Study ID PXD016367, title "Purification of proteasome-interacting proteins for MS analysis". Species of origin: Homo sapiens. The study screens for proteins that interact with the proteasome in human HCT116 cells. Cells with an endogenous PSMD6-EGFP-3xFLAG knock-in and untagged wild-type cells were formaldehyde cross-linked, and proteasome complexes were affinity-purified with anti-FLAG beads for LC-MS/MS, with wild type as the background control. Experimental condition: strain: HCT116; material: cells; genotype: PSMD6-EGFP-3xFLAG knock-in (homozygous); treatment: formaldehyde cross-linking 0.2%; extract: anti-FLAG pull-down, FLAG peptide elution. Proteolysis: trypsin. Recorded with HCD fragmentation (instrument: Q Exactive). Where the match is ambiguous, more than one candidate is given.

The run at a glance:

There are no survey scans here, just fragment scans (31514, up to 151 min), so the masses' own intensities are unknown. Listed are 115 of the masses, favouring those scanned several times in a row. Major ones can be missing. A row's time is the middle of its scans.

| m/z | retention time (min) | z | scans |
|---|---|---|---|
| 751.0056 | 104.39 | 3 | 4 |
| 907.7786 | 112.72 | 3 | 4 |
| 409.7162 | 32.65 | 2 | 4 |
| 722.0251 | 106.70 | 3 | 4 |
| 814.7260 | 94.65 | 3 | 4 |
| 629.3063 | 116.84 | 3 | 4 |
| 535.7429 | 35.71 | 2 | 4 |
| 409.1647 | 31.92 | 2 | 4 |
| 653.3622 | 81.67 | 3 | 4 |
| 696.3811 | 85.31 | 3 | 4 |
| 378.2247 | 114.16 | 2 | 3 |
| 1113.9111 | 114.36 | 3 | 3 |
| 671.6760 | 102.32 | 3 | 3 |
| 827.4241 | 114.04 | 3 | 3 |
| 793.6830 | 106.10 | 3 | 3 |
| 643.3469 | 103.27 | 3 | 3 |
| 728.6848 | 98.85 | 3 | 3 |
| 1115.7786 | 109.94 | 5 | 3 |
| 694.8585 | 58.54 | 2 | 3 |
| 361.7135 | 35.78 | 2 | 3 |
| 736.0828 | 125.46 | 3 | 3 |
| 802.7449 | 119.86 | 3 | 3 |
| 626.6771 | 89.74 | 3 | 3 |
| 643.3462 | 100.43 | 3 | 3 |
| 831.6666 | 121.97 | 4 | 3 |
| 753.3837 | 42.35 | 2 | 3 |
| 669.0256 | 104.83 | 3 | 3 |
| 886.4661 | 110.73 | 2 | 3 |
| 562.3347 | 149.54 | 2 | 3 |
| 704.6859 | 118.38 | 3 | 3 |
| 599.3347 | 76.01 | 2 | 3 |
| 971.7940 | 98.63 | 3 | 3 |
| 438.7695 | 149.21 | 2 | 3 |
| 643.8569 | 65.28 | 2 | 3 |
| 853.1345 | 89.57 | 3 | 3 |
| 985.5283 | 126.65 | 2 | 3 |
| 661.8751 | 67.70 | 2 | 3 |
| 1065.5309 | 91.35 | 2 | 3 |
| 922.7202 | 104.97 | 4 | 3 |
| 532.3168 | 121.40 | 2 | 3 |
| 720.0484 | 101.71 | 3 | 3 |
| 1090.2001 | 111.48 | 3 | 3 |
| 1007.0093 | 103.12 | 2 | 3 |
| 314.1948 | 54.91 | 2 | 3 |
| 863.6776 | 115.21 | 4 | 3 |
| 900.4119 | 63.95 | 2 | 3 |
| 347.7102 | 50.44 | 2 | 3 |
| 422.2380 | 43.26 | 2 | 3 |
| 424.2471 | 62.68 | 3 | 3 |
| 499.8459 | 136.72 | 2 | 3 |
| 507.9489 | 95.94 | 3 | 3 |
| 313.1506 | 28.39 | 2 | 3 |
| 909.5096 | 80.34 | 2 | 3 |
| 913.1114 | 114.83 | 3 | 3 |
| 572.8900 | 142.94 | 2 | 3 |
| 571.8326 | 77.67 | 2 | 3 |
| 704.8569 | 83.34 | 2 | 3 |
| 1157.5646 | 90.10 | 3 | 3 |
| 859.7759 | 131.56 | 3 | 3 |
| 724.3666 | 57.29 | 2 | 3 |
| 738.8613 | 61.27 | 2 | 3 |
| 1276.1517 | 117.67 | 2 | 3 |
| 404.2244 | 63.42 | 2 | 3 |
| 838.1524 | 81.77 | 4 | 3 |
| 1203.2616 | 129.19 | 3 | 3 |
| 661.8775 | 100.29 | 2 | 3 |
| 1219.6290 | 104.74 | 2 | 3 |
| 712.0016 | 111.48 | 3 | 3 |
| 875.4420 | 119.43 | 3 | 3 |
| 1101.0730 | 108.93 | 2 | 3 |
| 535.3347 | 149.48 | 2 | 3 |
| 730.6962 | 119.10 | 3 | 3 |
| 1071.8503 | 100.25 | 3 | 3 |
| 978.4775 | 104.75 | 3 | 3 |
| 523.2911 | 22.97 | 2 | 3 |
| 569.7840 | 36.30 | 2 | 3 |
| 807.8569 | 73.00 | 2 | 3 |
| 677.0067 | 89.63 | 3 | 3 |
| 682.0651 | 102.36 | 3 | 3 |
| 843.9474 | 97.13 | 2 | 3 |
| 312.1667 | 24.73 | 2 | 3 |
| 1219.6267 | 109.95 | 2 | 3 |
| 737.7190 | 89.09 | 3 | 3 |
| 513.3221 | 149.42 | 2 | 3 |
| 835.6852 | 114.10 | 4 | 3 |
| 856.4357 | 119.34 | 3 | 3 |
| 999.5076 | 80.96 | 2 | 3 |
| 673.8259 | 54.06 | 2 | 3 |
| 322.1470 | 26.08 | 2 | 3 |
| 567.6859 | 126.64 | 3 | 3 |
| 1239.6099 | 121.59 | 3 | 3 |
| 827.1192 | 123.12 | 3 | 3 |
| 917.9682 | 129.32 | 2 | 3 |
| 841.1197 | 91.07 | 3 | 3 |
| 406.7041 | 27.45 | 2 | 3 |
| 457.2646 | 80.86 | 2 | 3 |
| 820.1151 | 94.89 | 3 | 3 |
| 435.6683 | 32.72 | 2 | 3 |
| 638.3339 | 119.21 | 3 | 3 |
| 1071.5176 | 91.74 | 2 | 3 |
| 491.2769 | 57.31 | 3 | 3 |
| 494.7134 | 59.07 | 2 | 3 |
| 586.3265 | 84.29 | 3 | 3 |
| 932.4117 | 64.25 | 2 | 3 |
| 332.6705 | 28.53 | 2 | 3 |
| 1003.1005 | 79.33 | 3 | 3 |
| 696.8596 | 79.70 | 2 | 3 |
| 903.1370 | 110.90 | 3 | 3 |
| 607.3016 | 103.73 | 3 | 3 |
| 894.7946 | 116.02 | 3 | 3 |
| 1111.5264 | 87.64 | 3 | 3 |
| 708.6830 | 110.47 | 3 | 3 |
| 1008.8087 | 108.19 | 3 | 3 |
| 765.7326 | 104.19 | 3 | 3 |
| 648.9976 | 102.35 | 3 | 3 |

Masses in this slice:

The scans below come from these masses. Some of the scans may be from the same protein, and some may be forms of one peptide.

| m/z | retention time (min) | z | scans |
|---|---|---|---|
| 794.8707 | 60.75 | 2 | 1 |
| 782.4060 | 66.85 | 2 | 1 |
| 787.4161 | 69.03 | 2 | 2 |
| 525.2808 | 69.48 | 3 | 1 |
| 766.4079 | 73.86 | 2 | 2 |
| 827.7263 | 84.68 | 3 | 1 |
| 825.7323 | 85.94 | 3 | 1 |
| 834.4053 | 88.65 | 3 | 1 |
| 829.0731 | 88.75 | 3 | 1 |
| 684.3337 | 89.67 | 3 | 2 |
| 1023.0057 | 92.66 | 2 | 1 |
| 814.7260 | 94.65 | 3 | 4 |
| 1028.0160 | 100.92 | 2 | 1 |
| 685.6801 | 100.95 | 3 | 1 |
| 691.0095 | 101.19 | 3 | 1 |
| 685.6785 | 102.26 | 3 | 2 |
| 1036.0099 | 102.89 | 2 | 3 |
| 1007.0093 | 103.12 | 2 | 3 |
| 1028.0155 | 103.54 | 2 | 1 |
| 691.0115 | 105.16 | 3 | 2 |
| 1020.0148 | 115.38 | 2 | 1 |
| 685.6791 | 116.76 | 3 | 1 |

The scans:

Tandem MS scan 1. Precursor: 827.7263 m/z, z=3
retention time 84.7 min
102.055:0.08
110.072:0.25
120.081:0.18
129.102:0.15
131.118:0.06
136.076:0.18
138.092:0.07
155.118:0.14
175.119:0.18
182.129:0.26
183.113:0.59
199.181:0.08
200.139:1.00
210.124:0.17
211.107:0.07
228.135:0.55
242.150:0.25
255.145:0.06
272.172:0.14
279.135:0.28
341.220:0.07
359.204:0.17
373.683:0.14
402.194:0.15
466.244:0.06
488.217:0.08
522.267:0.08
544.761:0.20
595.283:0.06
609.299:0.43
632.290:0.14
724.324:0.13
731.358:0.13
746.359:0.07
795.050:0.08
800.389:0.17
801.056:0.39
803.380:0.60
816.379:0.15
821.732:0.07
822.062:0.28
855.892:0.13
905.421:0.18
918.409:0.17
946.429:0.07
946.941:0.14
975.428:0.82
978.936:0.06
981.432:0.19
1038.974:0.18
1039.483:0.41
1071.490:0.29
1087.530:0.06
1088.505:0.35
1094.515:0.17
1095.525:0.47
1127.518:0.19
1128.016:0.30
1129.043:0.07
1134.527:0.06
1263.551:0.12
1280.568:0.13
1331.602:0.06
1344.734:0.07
What each peak is: 102.06 [imm. E]; 110.07 [imm. H]; 136.08 [imm. Y]; 175.12 [y1]; 200.14 [a2]; 210.12 [b2-H2O]; 211.11 [b2-NH3]; 228.14 [b2]; 255.15 [y2-NH3]; 272.17 [y2]; 341.22 [b3]; 359.20 [y3]; 373.68 [y6²⁺]; 402.19 [y7²⁺]; 488.22 [y9²⁺]; 522.27 [y4]; 544.76 [y10²⁺]; 609.30 [y5]; 746.36 [y6]; 803.38 [y7]; 821.73 [precursor-H2O³⁺]; 918.41 [y8]; 975.43 [y9]; 1071.49 [y10-NH3]; 1088.51 [y10]; 1095.53 [y20-CH4SO²⁺]; 1127.52 [y20²⁺]; 1128.02 [y20²⁺ 13C]; 1263.55 [b11-NH3]
Shortlist:
1. QVLGQM(ox)VIDEELLGDGHSYSPR and a sodium ion in place of a proton (+21.982 Da), position not fixed by the fragments - 90%

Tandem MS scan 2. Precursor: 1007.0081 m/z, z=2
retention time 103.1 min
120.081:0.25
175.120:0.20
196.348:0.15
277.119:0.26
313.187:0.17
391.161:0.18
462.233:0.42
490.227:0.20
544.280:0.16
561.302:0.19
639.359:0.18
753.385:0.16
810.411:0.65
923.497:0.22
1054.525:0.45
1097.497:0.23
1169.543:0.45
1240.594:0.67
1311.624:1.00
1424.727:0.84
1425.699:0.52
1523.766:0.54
What each peak is: 120.08 [imm. F]; 175.12 [y1]; 277.12 [b2]; 313.19 [int. GGVV]; 391.16 [b4]; 462.23 [a5]; 490.23 [b5]; 753.39 [y7]; 810.41 [y8]; 923.50 [y9]; 1054.53 [y10]; 1169.54 [y11]; 1240.59 [y12]; 1311.62 [y13]; 1424.73 [y14]; 1523.77 [y15]
Shortlist:
1. FEGGVVIAADMLGSYGSLAR - 99%

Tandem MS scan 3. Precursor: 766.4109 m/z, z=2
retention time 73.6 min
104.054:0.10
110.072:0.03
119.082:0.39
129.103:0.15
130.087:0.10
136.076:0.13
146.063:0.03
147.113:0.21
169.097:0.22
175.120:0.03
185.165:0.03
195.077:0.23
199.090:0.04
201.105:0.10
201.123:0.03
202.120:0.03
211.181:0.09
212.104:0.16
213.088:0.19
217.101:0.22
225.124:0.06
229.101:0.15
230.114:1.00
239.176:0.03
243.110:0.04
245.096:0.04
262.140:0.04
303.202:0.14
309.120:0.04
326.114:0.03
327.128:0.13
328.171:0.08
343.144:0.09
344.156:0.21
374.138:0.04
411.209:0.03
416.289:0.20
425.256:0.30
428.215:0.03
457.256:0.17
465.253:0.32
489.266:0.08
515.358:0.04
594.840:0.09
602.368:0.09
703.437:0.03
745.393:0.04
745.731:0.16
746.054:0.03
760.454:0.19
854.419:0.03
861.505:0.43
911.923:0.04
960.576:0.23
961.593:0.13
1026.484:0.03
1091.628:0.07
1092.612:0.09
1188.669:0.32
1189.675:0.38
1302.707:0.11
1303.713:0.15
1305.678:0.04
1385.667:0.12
What each peak is: 104.05 [imm. M]; 129.10 [y1-H2O]; 130.09 [y1-NH3]; 147.11 [y1]; 201.11 [int. PM-CO]; 201.12 [int. VT]; 202.12 [a2]; 212.10 [b2-H2O]; 213.09 [b2-NH3]; 229.10 [int. PM]; 230.11 [b2]; 243.11 [int. QN]; 303.20 [y3]; 327.13 [b3-NH3]; 328.17 [int. PMV]; 343.14 [int. NPM]; 344.16 [b3]; 416.29 [y4]; 515.36 [y5]; 594.84 [y12²⁺]; 703.44 [y7]; 760.45 [y8]; 861.51 [y9]; 960.58 [y10]; 1091.63 [y11]; 1188.67 [y12]; 1189.68 [y12 13C]; 1302.71 [y13]; 1303.71 [y13 13C]
Shortlist:
1. TQNPMVTGTSVLGVK - 99%

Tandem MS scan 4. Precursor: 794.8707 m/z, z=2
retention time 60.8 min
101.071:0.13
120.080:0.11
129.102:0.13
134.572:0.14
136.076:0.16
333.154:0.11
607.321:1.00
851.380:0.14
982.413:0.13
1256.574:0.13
What each peak is: 101.07 [imm. Q]; 120.08 [imm. F]; 136.08 [imm. Y]; 333.15 [b3]; 607.32 [y5]; 851.38 [y7]; 982.41 [b8]; 1256.57 [y10]
Shortlist:
1. FGQYNKEDPTSFR - 90%

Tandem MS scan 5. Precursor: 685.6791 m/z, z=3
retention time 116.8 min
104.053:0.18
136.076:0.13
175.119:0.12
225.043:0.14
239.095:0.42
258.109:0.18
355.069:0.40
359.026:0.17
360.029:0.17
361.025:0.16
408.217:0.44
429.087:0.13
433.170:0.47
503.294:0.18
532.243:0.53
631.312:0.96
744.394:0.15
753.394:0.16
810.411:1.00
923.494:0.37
What each peak is: 104.05 [imm. M]; 136.08 [imm. Y]; 175.12 [y1]; 258.11 [int. AAD]; 433.17 [b4]; 503.29 [y5]; 532.24 [b5]; 631.31 [b6]; 744.39 [b7]; 753.39 [y7]; 810.41 [y8]; 923.49 [y9]
Shortlist:
1. (ac)-FEGGVVIAADMLGSYGSLAR - 40%
2. something unlisted - 60%

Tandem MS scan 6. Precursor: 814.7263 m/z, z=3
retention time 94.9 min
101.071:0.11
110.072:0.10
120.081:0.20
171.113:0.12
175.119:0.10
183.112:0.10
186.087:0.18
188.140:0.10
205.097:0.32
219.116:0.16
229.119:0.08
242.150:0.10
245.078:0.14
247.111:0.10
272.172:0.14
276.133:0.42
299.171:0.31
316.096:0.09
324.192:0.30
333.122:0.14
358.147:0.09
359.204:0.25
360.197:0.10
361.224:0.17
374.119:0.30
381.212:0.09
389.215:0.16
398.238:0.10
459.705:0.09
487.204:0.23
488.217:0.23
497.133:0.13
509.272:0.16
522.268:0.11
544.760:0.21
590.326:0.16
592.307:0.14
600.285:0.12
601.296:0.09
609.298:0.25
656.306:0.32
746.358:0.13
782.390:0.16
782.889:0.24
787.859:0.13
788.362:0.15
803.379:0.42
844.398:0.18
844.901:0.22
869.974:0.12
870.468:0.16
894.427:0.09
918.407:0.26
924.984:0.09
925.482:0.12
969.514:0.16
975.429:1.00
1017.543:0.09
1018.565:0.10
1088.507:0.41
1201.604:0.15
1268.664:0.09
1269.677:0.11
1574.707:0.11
Against scan 1, this peptide measures about 39.00 Da lighter. The peaks in common include scan 1's y5, y6, y7, y8, y9, y9²⁺, y10 and y10²⁺.
What each peak is: 101.07 [imm. Q]; 110.07 [imm. H]; 171.11 [int. LG]; 175.12 [y1]; 183.11 [a2]; 186.09 [int. GQ]; 219.12 [int. M(ox)V-CO]; 229.12 [int. ID]; 245.08 [int. DE]; 247.11 [int. M(ox)V]; 272.17 [y2]; 299.17 [int. LGQ]; 324.19 [b3]; 333.12 [int. GQM(ox)]; 359.20 [y3]; 360.20 [int. M(ox)VI]; 374.12 [int. DEE]; 381.21 [b4]; 398.24 [int. VLGQ]; 459.71 [y8²⁺]; 487.20 [int. IDEE]; 488.22 [y9²⁺]; 509.27 [b5]; 522.27 [y4]; 544.76 [y10²⁺]; 592.31 [b6-CH4SO]; 601.30 [y11²⁺]; 609.30 [y5]; 656.31 [b6]; 746.36 [y6]; 787.86 [y14²⁺]; 788.36 [y14²⁺ 13C]; 803.38 [y7]; 844.40 [y15²⁺]; 844.90 [y15²⁺ 13C]; 918.41 [y8]; 975.43 [y9]; 1088.51 [y10]; 1201.60 [y11]; 1574.71 [y14]
Shortlist:
1. (pyro)-QVLGQM(ox)VIDEELLGDGHSYSPR - 99%

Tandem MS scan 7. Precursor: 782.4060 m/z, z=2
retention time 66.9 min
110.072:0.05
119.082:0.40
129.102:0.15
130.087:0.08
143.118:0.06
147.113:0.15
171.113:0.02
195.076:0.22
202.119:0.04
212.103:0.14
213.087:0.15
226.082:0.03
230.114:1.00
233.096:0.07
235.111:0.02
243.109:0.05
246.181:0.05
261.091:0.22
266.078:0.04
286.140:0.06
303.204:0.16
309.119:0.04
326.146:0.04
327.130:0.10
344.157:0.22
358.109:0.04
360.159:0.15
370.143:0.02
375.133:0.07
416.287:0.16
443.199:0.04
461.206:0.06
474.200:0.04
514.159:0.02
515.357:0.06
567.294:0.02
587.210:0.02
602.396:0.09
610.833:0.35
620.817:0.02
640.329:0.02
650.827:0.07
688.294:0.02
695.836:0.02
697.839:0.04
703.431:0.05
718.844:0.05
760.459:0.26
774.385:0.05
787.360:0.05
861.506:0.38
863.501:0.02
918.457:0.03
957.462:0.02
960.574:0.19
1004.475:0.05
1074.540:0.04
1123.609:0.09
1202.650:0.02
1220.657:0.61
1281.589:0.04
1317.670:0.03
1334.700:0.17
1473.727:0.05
Against scan 3, the neutral mass is about 31.99 Da heavier. The peaks in common include that scan's y1, y3, y4, y5, y7, y8, y9 and y10. Moved by the same mass, divided by the ion's charge: that scan's y11 to 1123.61, y12 to 1220.66, y12²⁺ to 610.83, y13 to 1334.70.
What each peak is: 129.10 [y1-H2O]; 130.09 [y1-NH3]; 143.12 [int. LG-CO]; 147.11 [y1]; 171.11 [int. LG]; 202.12 [a2]; 212.10 [b2-H2O]; 213.09 [b2-NH3]; 230.11 [b2]; 233.10 [int. PM(diox)-CO]; 243.11 [int. QN]; 246.18 [y2]; 261.09 [int. PM(diox)]; 303.20 [y3]; 326.15 [b3-H2O]; 327.13 [b3-NH3]; 344.16 [b3]; 360.16 [int. PM(diox)V]; 375.13 [int. NPM(diox)]; 416.29 [y4]; 461.21 [int. PM(diox)VT]; 474.20 [int. NPM(diox)V]; 515.36 [y5]; 587.21 [b5-NH3]; 610.83 [y12²⁺]; 703.43 [y7]; 760.46 [y8]; 861.51 [y9]; 960.57 [y10]; 1123.61 [y11]; 1202.65 [y12-H2O]; 1220.66 [y12]; 1317.67 [y13-NH3]; 1334.70 [y13]
Shortlist:
1. TQNPM(diox)VTGTSVLGVK - 90%

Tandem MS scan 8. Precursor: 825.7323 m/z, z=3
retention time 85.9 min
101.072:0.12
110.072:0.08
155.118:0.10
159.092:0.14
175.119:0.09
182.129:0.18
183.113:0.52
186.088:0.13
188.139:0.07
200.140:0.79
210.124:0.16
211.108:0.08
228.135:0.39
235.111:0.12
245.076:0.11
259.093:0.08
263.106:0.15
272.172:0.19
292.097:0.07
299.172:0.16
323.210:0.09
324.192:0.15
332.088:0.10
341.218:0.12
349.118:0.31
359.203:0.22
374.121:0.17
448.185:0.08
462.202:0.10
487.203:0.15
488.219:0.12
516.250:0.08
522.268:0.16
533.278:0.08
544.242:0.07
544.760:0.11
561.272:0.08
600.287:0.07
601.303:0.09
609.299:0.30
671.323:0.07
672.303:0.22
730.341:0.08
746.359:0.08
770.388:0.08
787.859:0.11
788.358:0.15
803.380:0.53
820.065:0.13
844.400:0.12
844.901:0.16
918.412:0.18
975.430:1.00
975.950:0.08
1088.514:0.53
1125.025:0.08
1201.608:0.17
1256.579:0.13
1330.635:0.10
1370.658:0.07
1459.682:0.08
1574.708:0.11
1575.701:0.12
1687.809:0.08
Relative to scan 1, the neutral mass is about 5.98 Da lighter. The peaks in common include scan 1's y5, y6, y7, y8, y9, y9²⁺, y10 and y10²⁺.
What each peak is: 101.07 [a1]; 110.07 [imm. H]; 175.12 [y1]; 186.09 [int. GQ]; 200.14 [a2]; 210.12 [b2-H2O]; 211.11 [b2-NH3]; 228.14 [b2]; 235.11 [int. M(diox)V-CO]; 245.08 [int. DE]; 259.09 [int. EE]; 263.11 [int. M(diox)V]; 272.17 [y2]; 292.10 [int. QM(diox)]; 299.17 [int. LGQ]; 323.21 [b3-H2O]; 324.19 [b3-NH3]; 341.22 [b3]; 349.12 [int. GQM(diox)]; 359.20 [y3]; 374.12 [int. DEE]; 448.19 [int. GQM(diox)V]; 462.20 [int. LGQM(diox)]; 487.20 [int. IDEE]; 488.22 [y9²⁺]; 522.27 [y4]; 544.76 [y10²⁺]; 601.30 [y11²⁺]; 609.30 [y5]; 671.32 [b6-H2O]; 672.30 [b6-NH3]; 730.34 [y13²⁺]; 746.36 [y6]; 770.39 [b7-H2O]; 787.86 [y14²⁺]; 788.36 [y14²⁺ 13C]; 803.38 [y7]; 820.07 [precursor-NH3³⁺]; 844.40 [y15²⁺]; 844.90 [y15²⁺ 13C]; 918.41 [y8]; 975.43 [y9]; 1088.51 [y10]; 1201.61 [y11]; 1256.58 [b11-H2O]; 1330.64 [y12]; 1370.66 [b12-NH3]; 1459.68 [y13]; 1574.71 [y14]; 1575.70 [y14 13C]; 1687.81 [y15]
Shortlist:
1. QVLGQM(diox)VIDEELLGDGHSYSPR - 85%
2. something unlisted - 15%

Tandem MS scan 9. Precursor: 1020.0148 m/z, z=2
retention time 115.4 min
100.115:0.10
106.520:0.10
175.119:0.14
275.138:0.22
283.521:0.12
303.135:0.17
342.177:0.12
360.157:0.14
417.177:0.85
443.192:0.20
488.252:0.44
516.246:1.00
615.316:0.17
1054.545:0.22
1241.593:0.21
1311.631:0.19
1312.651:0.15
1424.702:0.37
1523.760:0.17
What each peak is: 175.12 [y1]; 275.14 [a2]; 303.14 [b2]; 360.16 [b3]; 417.18 [b4]; 488.25 [a5]; 516.25 [b5]; 615.32 [b6]; 1054.55 [y10]; 1311.63 [y13]; 1424.70 [y14]; 1523.76 [y15]
Shortlist:
1. (+26)-FEGGVVIAADMLGSYGSLAR - 40%
2. something unlisted - 60%

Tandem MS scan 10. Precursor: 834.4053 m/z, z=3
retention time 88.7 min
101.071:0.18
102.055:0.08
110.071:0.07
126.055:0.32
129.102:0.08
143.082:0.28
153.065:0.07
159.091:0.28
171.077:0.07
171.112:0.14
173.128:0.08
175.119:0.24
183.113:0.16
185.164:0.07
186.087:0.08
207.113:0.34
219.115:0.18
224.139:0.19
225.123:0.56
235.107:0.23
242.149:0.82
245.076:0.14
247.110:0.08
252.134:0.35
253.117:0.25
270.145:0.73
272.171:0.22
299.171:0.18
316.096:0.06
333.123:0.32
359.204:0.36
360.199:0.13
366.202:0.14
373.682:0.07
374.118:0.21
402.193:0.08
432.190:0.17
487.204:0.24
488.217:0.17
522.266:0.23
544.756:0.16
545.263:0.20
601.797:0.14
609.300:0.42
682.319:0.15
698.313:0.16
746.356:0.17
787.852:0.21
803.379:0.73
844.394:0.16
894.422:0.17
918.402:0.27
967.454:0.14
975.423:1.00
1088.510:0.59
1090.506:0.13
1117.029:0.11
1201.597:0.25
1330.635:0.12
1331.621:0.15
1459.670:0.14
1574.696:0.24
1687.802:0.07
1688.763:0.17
Compared with scan 1, the neutral mass is about 20.04 Da heavier. Shared peaks include scan 1's y6²⁺, y7, y7²⁺, y8, y9, y9²⁺, y10 and y10²⁺.
What each peak is: 101.07 [imm. Q]; 102.06 [imm. E]; 110.07 [imm. H]; 143.08 [a1]; 171.08 [b1]; 171.11 [int. LG]; 175.12 [y1]; 186.09 [int. GQ]; 219.12 [int. M(ox)V-CO]; 242.15 [a2]; 245.08 [int. DE]; 247.11 [int. M(ox)V]; 252.13 [b2-H2O]; 253.12 [b2-NH3]; 270.15 [b2]; 272.17 [y2]; 299.17 [int. LGQ]; 333.12 [int. GQM(ox)]; 359.20 [y3]; 366.20 [b3-NH3]; 373.68 [y6²⁺]; 374.12 [int. DEE]; 402.19 [y7²⁺]; 432.19 [int. GQM(ox)V]; 487.20 [int. IDEE]; 488.22 [y9²⁺]; 522.27 [y4]; 544.76 [y10²⁺]; 545.26 [y10²⁺ 13C]; 609.30 [y5]; 698.31 [b6-NH3]; 746.36 [y6]; 787.85 [y14²⁺]; 803.38 [y7]; 844.39 [y15²⁺]; 918.40 [y8]; 967.45 [y17²⁺]; 975.42 [y9]; 1088.51 [y10]; 1201.60 [y11]; 1330.64 [y12]; 1459.67 [y13]; 1574.70 [y14]; 1687.80 [y15]
Shortlist:
1. (ac)-QVLGQM(ox)VIDEELLGDGHSYSPR - 70%
2. something unlisted - 30%

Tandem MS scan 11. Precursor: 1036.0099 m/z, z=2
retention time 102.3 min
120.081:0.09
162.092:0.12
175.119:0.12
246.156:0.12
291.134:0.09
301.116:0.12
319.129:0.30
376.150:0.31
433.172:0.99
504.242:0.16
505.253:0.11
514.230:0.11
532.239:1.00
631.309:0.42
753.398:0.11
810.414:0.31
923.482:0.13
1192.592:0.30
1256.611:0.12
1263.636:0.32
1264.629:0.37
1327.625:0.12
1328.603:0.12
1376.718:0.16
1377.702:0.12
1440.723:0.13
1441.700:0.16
Relative to scan 2, this peptide measures about 58.00 Da heavier. Recurring here: scan 2's y1, y7, y8 and y9.
What each peak is: 120.08 [imm. F]; 162.09 [a1]; 175.12 [y1]; 246.16 [y2]; 291.13 [a2]; 301.12 [b2-H2O]; 319.13 [b2]; 376.15 [b3]; 433.17 [b4]; 504.24 [a5]; 514.23 [b5-H2O]; 532.24 [b5]; 631.31 [b6]; 753.40 [y7]; 810.41 [y8]; 923.48 [y9]; 1192.59 [y12-CH4SO]; 1256.61 [y12]; 1263.64 [y13-CH4SO]; 1264.63 [y13-CH4SO 13C]; 1327.63 [y13]; 1376.72 [y14-CH4SO]; 1440.72 [y14]
Shortlist:
1. (ac)-FEGGVVIAADM(ox)LGSYGSLAR - 90%

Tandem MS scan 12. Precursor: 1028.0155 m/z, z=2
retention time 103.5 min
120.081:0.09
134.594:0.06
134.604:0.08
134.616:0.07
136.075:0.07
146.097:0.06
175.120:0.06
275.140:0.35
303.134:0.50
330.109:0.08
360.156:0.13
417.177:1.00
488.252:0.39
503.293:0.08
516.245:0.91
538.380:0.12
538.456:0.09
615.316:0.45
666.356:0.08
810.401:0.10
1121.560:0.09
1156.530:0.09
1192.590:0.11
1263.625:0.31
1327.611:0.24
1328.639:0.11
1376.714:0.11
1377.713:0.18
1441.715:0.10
Relative to scan 11, the neutral mass is about 15.99 Da lighter. Shared peaks include that scan's y1 and y8. Moved by the same mass: that scan's b2 to 303.13, b3 to 360.16, b4 to 417.18, b5 to 516.25, b6 to 615.32.
What each peak is: 120.08 [imm. F]; 136.08 [imm. Y]; 146.10 [a1]; 175.12 [y1]; 275.14 [a2]; 303.13 [b2]; 360.16 [b3]; 417.18 [b4]; 488.25 [a5]; 503.29 [y5]; 516.25 [b5]; 615.32 [b6]; 666.36 [y6]; 810.40 [y8]; 1121.56 [y11-CH4SO]; 1192.59 [y12-CH4SO]; 1263.63 [y13-CH4SO]; 1376.71 [y14-CH4SO]
Shortlist:
1. (+26)-FEGGVVIAADM(ox)LGSYGSLAR - 90%

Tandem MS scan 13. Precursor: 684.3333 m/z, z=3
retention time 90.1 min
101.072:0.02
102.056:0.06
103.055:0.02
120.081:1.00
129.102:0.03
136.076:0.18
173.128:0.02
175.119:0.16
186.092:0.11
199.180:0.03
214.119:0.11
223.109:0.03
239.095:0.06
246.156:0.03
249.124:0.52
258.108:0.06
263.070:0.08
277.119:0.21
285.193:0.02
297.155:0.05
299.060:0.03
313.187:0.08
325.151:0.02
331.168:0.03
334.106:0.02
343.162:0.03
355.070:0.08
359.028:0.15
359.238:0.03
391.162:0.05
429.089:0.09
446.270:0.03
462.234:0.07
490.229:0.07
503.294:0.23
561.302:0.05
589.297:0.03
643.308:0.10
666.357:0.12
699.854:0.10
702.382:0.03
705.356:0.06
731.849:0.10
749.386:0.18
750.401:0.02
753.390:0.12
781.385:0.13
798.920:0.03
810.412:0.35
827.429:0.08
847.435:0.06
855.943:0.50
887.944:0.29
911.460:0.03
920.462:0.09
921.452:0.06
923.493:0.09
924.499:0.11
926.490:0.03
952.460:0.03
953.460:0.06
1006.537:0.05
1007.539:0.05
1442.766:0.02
Against scan 12, this peptide measures about 4.04 Da lighter. Recurring here: scan 12's y1, y5, y6 and y8.
What each peak is: 102.06 [imm. E]; 120.08 [imm. F]; 136.08 [imm. Y]; 175.12 [y1]; 214.12 [int. GGV]; 246.16 [y2]; 249.12 [a2]; 277.12 [b2]; 313.19 [int. GGVV]; 343.16 [int. EGGV]; 359.24 [y3]; 391.16 [b4]; 446.27 [y4]; 462.23 [a5]; 490.23 [b5]; 503.29 [y5]; 561.30 [a6]; 589.30 [b6]; 666.36 [y6]; 699.85 [y14-CH4SO²⁺]; 702.38 [b7]; 731.85 [y14²⁺]; 749.39 [y15-CH4SO²⁺]; 753.39 [y7]; 781.39 [y15²⁺]; 810.41 [y8]; 855.94 [y18-CH4SO²⁺]; 887.94 [y18²⁺]; 920.46 [y19-CH4SO²⁺]; 923.49 [y9]; 952.46 [y19²⁺]; 1006.54 [y10-CH4SO]; 1007.54 [y10-CH4SO 13C]
Shortlist:
1. FEGGVVIAADM(ox)LGSYGSLAR, carrying a sodium ion in place of a proton (+21.982 Da) at an undetermined site - 90%

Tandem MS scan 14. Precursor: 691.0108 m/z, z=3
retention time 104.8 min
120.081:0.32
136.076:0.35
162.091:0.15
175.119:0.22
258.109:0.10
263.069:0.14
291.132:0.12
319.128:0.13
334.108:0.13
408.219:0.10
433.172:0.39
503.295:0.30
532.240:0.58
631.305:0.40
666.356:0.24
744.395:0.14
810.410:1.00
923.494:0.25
Same neutral mass as scan 11, at another charge, but 3 min later. The peaks in common include scan 11's b2, b4, b5, b6, y1, y8 and y9.
What each peak is: 120.08 [imm. F]; 136.08 [imm. Y]; 162.09 [a1]; 175.12 [y1]; 258.11 [int. AAD]; 263.07 [int. DM(ox)]; 291.13 [a2]; 319.13 [b2]; 334.11 [int. ADM(ox)]; 433.17 [b4]; 503.30 [y5]; 532.24 [b5]; 631.31 [b6]; 666.36 [y6]; 744.40 [b7]; 810.41 [y8]; 923.49 [y9]
Shortlist:
1. (ac)-FEGGVVIAADM(ox)LGSYGSLAR - 90%

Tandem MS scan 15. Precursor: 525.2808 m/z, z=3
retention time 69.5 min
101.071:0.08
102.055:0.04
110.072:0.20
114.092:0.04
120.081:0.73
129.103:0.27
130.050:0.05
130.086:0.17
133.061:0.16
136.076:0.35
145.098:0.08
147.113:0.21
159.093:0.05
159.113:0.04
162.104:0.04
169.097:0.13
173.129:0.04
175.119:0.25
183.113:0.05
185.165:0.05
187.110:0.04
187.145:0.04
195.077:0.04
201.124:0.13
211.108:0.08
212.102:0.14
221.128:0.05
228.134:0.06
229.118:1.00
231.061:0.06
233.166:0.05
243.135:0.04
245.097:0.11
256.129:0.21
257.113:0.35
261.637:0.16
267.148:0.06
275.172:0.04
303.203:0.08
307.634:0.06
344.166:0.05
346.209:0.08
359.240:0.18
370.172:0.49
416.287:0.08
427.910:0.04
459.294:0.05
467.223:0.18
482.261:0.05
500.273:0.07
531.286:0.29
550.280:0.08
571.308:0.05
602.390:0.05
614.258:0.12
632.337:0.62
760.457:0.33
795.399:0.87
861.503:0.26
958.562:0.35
Compared with scan 3, the neutral mass is about 42.01 Da heavier. Shared peaks include scan 3's y1, y3, y4, y8 and y9.
What each peak is: 101.07 [imm. Q]; 129.10 [y1-H2O]; 130.09 [y1-NH3]; 147.11 [y1]; 228.13 [a2]; 256.13 [b2]; 303.20 [y3]; 344.17 [int. PM(ox)V]; 370.17 [b3]; 416.29 [y4]; 467.22 [b4]; 602.39 [y6]; 614.26 [b5]; 760.46 [y8]; 861.50 [y9]
Shortlist:
1. (+26)-TQNPM(ox)VTGTSVLGVK - 90%

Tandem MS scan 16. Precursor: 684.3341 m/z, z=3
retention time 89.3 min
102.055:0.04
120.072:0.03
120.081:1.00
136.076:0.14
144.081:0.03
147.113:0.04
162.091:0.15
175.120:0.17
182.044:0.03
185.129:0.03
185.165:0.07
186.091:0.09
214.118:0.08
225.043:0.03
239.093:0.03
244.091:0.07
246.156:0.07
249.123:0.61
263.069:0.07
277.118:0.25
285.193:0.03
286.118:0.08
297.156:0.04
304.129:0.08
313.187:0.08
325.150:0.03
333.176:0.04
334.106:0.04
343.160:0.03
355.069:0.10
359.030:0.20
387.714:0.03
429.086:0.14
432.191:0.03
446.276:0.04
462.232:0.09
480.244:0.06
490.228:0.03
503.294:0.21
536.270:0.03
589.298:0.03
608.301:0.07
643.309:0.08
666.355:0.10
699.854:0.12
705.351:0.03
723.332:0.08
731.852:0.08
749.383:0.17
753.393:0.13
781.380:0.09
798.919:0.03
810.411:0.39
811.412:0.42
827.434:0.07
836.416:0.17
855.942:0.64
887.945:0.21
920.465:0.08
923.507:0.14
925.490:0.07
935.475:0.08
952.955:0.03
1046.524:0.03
The same precursor as scan 13. Recurring here: scan 13's y5, y6, y7, y8, y9, y14²⁺, y15²⁺ and y18²⁺.
What each peak is: 102.06 [imm. E]; 120.08 [imm. F]; 136.08 [imm. Y]; 175.12 [y1]; 185.13 [int. IA]; 214.12 [int. GGV]; 244.09 [int. EGG]; 246.16 [y2]; 249.12 [a2]; 277.12 [b2]; 313.19 [int. GGVV]; 343.16 [int. EGGV]; 446.28 [y4]; 462.23 [a5]; 490.23 [b5]; 503.29 [y5]; 589.30 [b6]; 666.36 [y6]; 699.85 [y14-CH4SO²⁺]; 723.33 [y14-NH3²⁺]; 731.85 [y14²⁺]; 749.38 [y15-CH4SO²⁺]; 753.39 [y7]; 781.38 [y15²⁺]; 810.41 [y8]; 855.94 [y18-CH4SO²⁺]; 887.95 [y18²⁺]; 923.51 [y9]
Shortlist:
1. FEGGVVIAADM(ox)LGSYGSLAR with a sodium ion in place of a proton (+21.982 Da) (unlocalised) - 90%

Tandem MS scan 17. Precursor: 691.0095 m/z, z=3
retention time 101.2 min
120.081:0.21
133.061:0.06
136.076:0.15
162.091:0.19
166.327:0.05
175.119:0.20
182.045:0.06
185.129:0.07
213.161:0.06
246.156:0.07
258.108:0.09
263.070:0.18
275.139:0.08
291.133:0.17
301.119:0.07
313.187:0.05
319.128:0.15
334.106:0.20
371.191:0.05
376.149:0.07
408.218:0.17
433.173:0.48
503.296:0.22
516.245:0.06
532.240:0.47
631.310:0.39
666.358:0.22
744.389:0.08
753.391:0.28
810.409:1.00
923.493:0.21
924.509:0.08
The same neutral mass as scan 11, at another charge. Shared peaks include that scan's b4, b5, b6, y1, y2, y7, y8 and y9.
What each peak is: 120.08 [imm. F]; 136.08 [imm. Y]; 162.09 [a1]; 175.12 [y1]; 185.13 [int. IA]; 213.16 [int. VI]; 246.16 [y2]; 258.11 [int. AAD]; 263.07 [int. DM(ox)]; 291.13 [a2]; 301.12 [b2-H2O]; 313.19 [int. GGVV]; 319.13 [b2]; 334.11 [int. ADM(ox)]; 371.19 [int. IAAD]; 376.15 [b3]; 433.17 [b4]; 503.30 [y5]; 532.24 [b5]; 631.31 [b6]; 666.36 [y6]; 744.39 [b7]; 753.39 [y7]; 810.41 [y8]; 923.49 [y9]
Shortlist:
1. (ac)-FEGGVVIAADM(ox)LGSYGSLAR - 90%

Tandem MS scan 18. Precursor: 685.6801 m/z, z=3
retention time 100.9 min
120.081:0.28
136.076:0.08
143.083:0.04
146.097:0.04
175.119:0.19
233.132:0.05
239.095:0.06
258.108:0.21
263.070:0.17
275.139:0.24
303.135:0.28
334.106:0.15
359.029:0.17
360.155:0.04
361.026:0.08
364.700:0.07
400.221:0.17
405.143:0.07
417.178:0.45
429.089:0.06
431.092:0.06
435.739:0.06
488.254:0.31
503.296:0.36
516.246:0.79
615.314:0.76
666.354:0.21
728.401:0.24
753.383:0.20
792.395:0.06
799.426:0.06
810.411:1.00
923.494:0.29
The same neutral mass as scan 12, in a different charge state, but 3 min earlier. The peaks in common include that scan's b3, b4, b5, b6, y1, y5, y6 and y8.
What each peak is: 120.08 [imm. F]; 136.08 [imm. Y]; 143.08 [int. AA]; 146.10 [a1]; 175.12 [y1]; 258.11 [int. AAD]; 263.07 [int. DM(ox)]; 275.14 [a2]; 303.14 [b2]; 334.11 [int. ADM(ox)]; 360.16 [b3]; 405.14 [int. AADM(ox)]; 417.18 [b4]; 488.25 [a5]; 503.30 [y5]; 516.25 [b5]; 615.31 [b6]; 666.35 [y6]; 728.40 [b7]; 753.38 [y7]; 792.40 [y8-H2O]; 799.43 [b8]; 810.41 [y8]; 923.49 [y9]
Shortlist:
1. (+26)-FEGGVVIAADM(ox)LGSYGSLAR - 90%

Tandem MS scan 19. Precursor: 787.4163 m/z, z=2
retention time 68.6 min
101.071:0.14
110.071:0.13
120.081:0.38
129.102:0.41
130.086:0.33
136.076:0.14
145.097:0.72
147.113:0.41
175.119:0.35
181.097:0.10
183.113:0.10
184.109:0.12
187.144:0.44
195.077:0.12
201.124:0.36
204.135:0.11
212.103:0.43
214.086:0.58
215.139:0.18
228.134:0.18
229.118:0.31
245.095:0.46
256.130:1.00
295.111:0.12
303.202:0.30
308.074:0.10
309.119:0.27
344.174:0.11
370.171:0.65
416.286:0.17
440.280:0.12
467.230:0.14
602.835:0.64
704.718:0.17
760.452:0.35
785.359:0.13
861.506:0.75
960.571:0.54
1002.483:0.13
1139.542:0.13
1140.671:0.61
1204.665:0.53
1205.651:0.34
Same neutral mass as scan 15, at another charge. Shared peaks include scan 15's b2, b3, b4, y1, y3, y4, y8 and y9.
What each peak is: 101.07 [imm. Q]; 129.10 [y1-H2O]; 130.09 [y1-NH3]; 147.11 [y1]; 183.11 [int. VT-H2O]; 184.11 [int. NP-CO]; 201.12 [int. VT]; 212.10 [int. NP]; 228.13 [a2]; 245.10 [int. PM(ox)]; 256.13 [b2]; 303.20 [y3]; 370.17 [b3]; 416.29 [y4]; 467.23 [b4]; 602.84 [y12²⁺]; 760.45 [y8]; 861.51 [y9]; 960.57 [y10]; 1204.67 [y12]
Shortlist:
1. (+26)-TQNPM(ox)VTGTSVLGVK - 85%
2. something unlisted - 15%

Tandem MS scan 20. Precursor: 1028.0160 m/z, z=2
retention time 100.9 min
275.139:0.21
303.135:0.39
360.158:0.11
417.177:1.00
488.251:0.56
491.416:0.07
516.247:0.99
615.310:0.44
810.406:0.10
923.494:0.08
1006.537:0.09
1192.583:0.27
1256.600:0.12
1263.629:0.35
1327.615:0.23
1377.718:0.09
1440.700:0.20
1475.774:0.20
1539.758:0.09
What each peak is: 275.14 [a2]; 303.14 [b2]; 360.16 [b3]; 417.18 [b4]; 488.25 [a5]; 516.25 [b5]; 615.31 [b6]; 810.41 [y8]; 923.49 [y9]; 1006.54 [y10-CH4SO]; 1256.60 [y12]; 1263.63 [y13-CH4SO]; 1327.62 [y13]; 1440.70 [y14]; 1539.76 [y15]
Shortlist:
1. (+26)-FEGGVVIAADM(ox)LGSYGSLAR - 40%
2. something unlisted - 60%

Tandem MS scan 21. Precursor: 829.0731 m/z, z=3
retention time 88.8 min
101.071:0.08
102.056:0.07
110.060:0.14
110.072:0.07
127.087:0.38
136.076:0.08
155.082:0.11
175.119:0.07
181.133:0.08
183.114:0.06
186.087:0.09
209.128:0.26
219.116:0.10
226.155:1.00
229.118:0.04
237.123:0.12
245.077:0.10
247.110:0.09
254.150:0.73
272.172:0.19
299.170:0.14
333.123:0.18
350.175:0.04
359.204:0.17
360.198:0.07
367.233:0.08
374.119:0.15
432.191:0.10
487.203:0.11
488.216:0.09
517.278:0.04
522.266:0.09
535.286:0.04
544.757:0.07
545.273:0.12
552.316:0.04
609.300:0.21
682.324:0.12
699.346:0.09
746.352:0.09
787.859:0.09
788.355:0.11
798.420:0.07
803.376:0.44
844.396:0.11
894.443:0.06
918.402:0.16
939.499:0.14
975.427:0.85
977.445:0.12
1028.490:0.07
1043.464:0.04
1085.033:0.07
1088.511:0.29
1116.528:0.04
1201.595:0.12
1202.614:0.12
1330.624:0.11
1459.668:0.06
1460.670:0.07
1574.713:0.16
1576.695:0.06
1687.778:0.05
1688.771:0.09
Compared with scan 1, this peptide measures about 4.04 Da heavier. The peaks in common include scan 1's y5, y6, y7, y8, y9, y9²⁺, y10 and y10²⁺.
What each peak is: 101.07 [imm. Q]; 102.06 [imm. E]; 110.07 [imm. H]; 127.09 [a1]; 136.08 [imm. Y]; 155.08 [b1]; 175.12 [y1]; 186.09 [int. GQ]; 219.12 [int. M(ox)V-CO]; 226.16 [a2]; 229.12 [int. ID]; 237.12 [b2-NH3]; 245.08 [int. DE]; 247.11 [int. M(ox)V]; 254.15 [b2]; 272.17 [y2]; 299.17 [int. LGQ]; 333.12 [int. GQM(ox)]; 359.20 [y3]; 367.23 [b3]; 374.12 [int. DEE]; 432.19 [int. GQM(ox)V]; 487.20 [int. IDEE]; 488.22 [y9²⁺]; 522.27 [y4]; 535.29 [b5-NH3]; 544.76 [y10²⁺]; 552.32 [b5]; 609.30 [y5]; 682.32 [b6-NH3]; 699.35 [b6]; 746.35 [y6]; 787.86 [y14²⁺]; 788.36 [y14²⁺ 13C]; 798.42 [b7]; 803.38 [y7]; 844.40 [y15²⁺]; 918.40 [y8]; 975.43 [y9]; 1088.51 [y10]; 1116.53 [y20²⁺]; 1201.60 [y11]; 1330.62 [y12]; 1459.67 [y13]; 1460.67 [y13 13C]; 1574.71 [y14]; 1687.78 [y15]; 1688.77 [y15 13C]
Shortlist:
1. (+26)-QVLGQM(ox)VIDEELLGDGHSYSPR - 90%

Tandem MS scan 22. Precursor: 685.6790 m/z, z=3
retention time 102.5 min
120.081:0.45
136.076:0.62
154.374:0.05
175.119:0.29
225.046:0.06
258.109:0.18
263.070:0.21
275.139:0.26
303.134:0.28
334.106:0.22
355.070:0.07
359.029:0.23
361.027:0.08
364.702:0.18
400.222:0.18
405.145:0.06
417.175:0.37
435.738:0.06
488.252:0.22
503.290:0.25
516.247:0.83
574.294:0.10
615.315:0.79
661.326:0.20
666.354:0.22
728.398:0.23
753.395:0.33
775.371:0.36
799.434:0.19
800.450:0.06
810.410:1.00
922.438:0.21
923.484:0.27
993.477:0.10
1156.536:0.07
The same neutral mass as scan 12, at another charge. Recurring here: that scan's b2, b4, b5, b6, y1, y5, y6 and y8.
What each peak is: 120.08 [imm. F]; 136.08 [imm. Y]; 175.12 [y1]; 258.11 [int. AAD]; 263.07 [int. DM(ox)]; 275.14 [a2]; 303.13 [b2]; 334.11 [int. ADM(ox)]; 405.15 [int. AADM(ox)]; 417.18 [b4]; 488.25 [a5]; 503.29 [y5]; 516.25 [b5]; 615.32 [b6]; 666.35 [y6]; 728.40 [b7]; 753.40 [y7]; 799.43 [b8]; 810.41 [y8]; 923.48 [y9]
Shortlist:
1. (+26)-FEGGVVIAADM(ox)LGSYGSLAR - 90%

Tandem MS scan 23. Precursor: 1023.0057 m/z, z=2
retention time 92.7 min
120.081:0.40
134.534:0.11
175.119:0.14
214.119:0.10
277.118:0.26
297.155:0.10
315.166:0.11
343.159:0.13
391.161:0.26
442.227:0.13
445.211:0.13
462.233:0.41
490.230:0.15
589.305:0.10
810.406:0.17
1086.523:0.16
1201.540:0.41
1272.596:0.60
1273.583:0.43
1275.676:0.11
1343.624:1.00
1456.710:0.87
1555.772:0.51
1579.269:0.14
Relative to scan 2, the neutral mass is about 32.00 Da heavier. The peaks in common include scan 2's b2, b4, b5, y1 and y8. Moved by the same mass: that scan's y10 to 1086.52, y11 to 1201.54, y12 to 1272.60, y13 to 1343.62, y14 to 1456.71.
What each peak is: 120.08 [imm. F]; 175.12 [y1]; 214.12 [int. GGV]; 277.12 [b2]; 343.16 [int. EGGV]; 391.16 [b4]; 462.23 [a5]; 490.23 [b5]; 589.31 [b6]; 810.41 [y8]; 1086.52 [y10]; 1201.54 [y11]; 1272.60 [y12]; 1343.62 [y13]; 1456.71 [y14]; 1555.77 [y15]
Shortlist:
1. FEGGVVIAADM(diox)LGSYGSLAR - 90%

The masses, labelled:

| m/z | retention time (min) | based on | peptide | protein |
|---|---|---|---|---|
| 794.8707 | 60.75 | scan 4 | FGQYNKEDPTSFR | SEC23B |
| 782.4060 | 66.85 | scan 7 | TQNPM(diox)VTGTSVLGVK | PSMB4 |
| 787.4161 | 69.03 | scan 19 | (+26)-TQNPM(ox)VTGTSVLGVK | PSMB4 |
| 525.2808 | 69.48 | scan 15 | (+26)-TQNPM(ox)VTGTSVLGVK | PSMB4 |
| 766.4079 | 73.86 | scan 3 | TQNPMVTGTSVLGVK | PSMB4 |
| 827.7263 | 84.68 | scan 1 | QVLGQM(ox)VIDEELLGDGHSYSPR with a sodium ion in place of a proton (+21.982 Da); the site is not settled | PSMB4 |
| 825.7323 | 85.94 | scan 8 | QVLGQM(diox)VIDEELLGDGHSYSPR | PSMB4 |
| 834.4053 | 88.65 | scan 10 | (ac)-QVLGQM(ox)VIDEELLGDGHSYSPR (uncertain) | PSMB4, if the peptide is right |
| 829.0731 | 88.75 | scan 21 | (+26)-QVLGQM(ox)VIDEELLGDGHSYSPR | PSMB4 |
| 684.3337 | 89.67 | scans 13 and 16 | FEGGVVIAADM(ox)LGSYGSLAR and a sodium ion in place of a proton (+21.982 Da), position not fixed by the fragments | PSMB4 |
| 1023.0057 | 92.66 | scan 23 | FEGGVVIAADM(diox)LGSYGSLAR | PSMB4 |
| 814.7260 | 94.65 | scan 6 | (pyro)-QVLGQM(ox)VIDEELLGDGHSYSPR | PSMB4 |
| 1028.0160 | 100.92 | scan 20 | (+26)-FEGGVVIAADM(ox)LGSYGSLAR (only a guess) | PSMB4, if the peptide is right |
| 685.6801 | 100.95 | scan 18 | (+26)-FEGGVVIAADM(ox)LGSYGSLAR | PSMB4 |
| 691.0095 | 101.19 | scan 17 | (ac)-FEGGVVIAADM(ox)LGSYGSLAR | PSMB4 |
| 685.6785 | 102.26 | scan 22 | (+26)-FEGGVVIAADM(ox)LGSYGSLAR | PSMB4 |
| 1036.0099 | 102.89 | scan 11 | (ac)-FEGGVVIAADM(ox)LGSYGSLAR | PSMB4 |
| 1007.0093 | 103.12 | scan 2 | FEGGVVIAADMLGSYGSLAR | PSMB4 |
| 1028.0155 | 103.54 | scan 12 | (+26)-FEGGVVIAADM(ox)LGSYGSLAR | PSMB4 |
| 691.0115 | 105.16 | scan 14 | (ac)-FEGGVVIAADM(ox)LGSYGSLAR | PSMB4 |
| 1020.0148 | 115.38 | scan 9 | (+26)-FEGGVVIAADMLGSYGSLAR (only a guess) | PSMB4, if the peptide is right |
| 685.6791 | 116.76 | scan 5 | (ac)-FEGGVVIAADMLGSYGSLAR (only a guess) | PSMB4, if the peptide is right |

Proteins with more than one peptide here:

- Scans 1, 2, 3, 6, 7, 8, 11, 12, 13, 14, 15, 16, 17, 18, 19, 21, 22 and 23: 3 peptides of Proteasome subunit beta type-4 (PSMB4, P28070). These scans cover residues 46-80 and 110-131 of its 264 residues. Scans 5, 9, 10 and 20 may belong here too.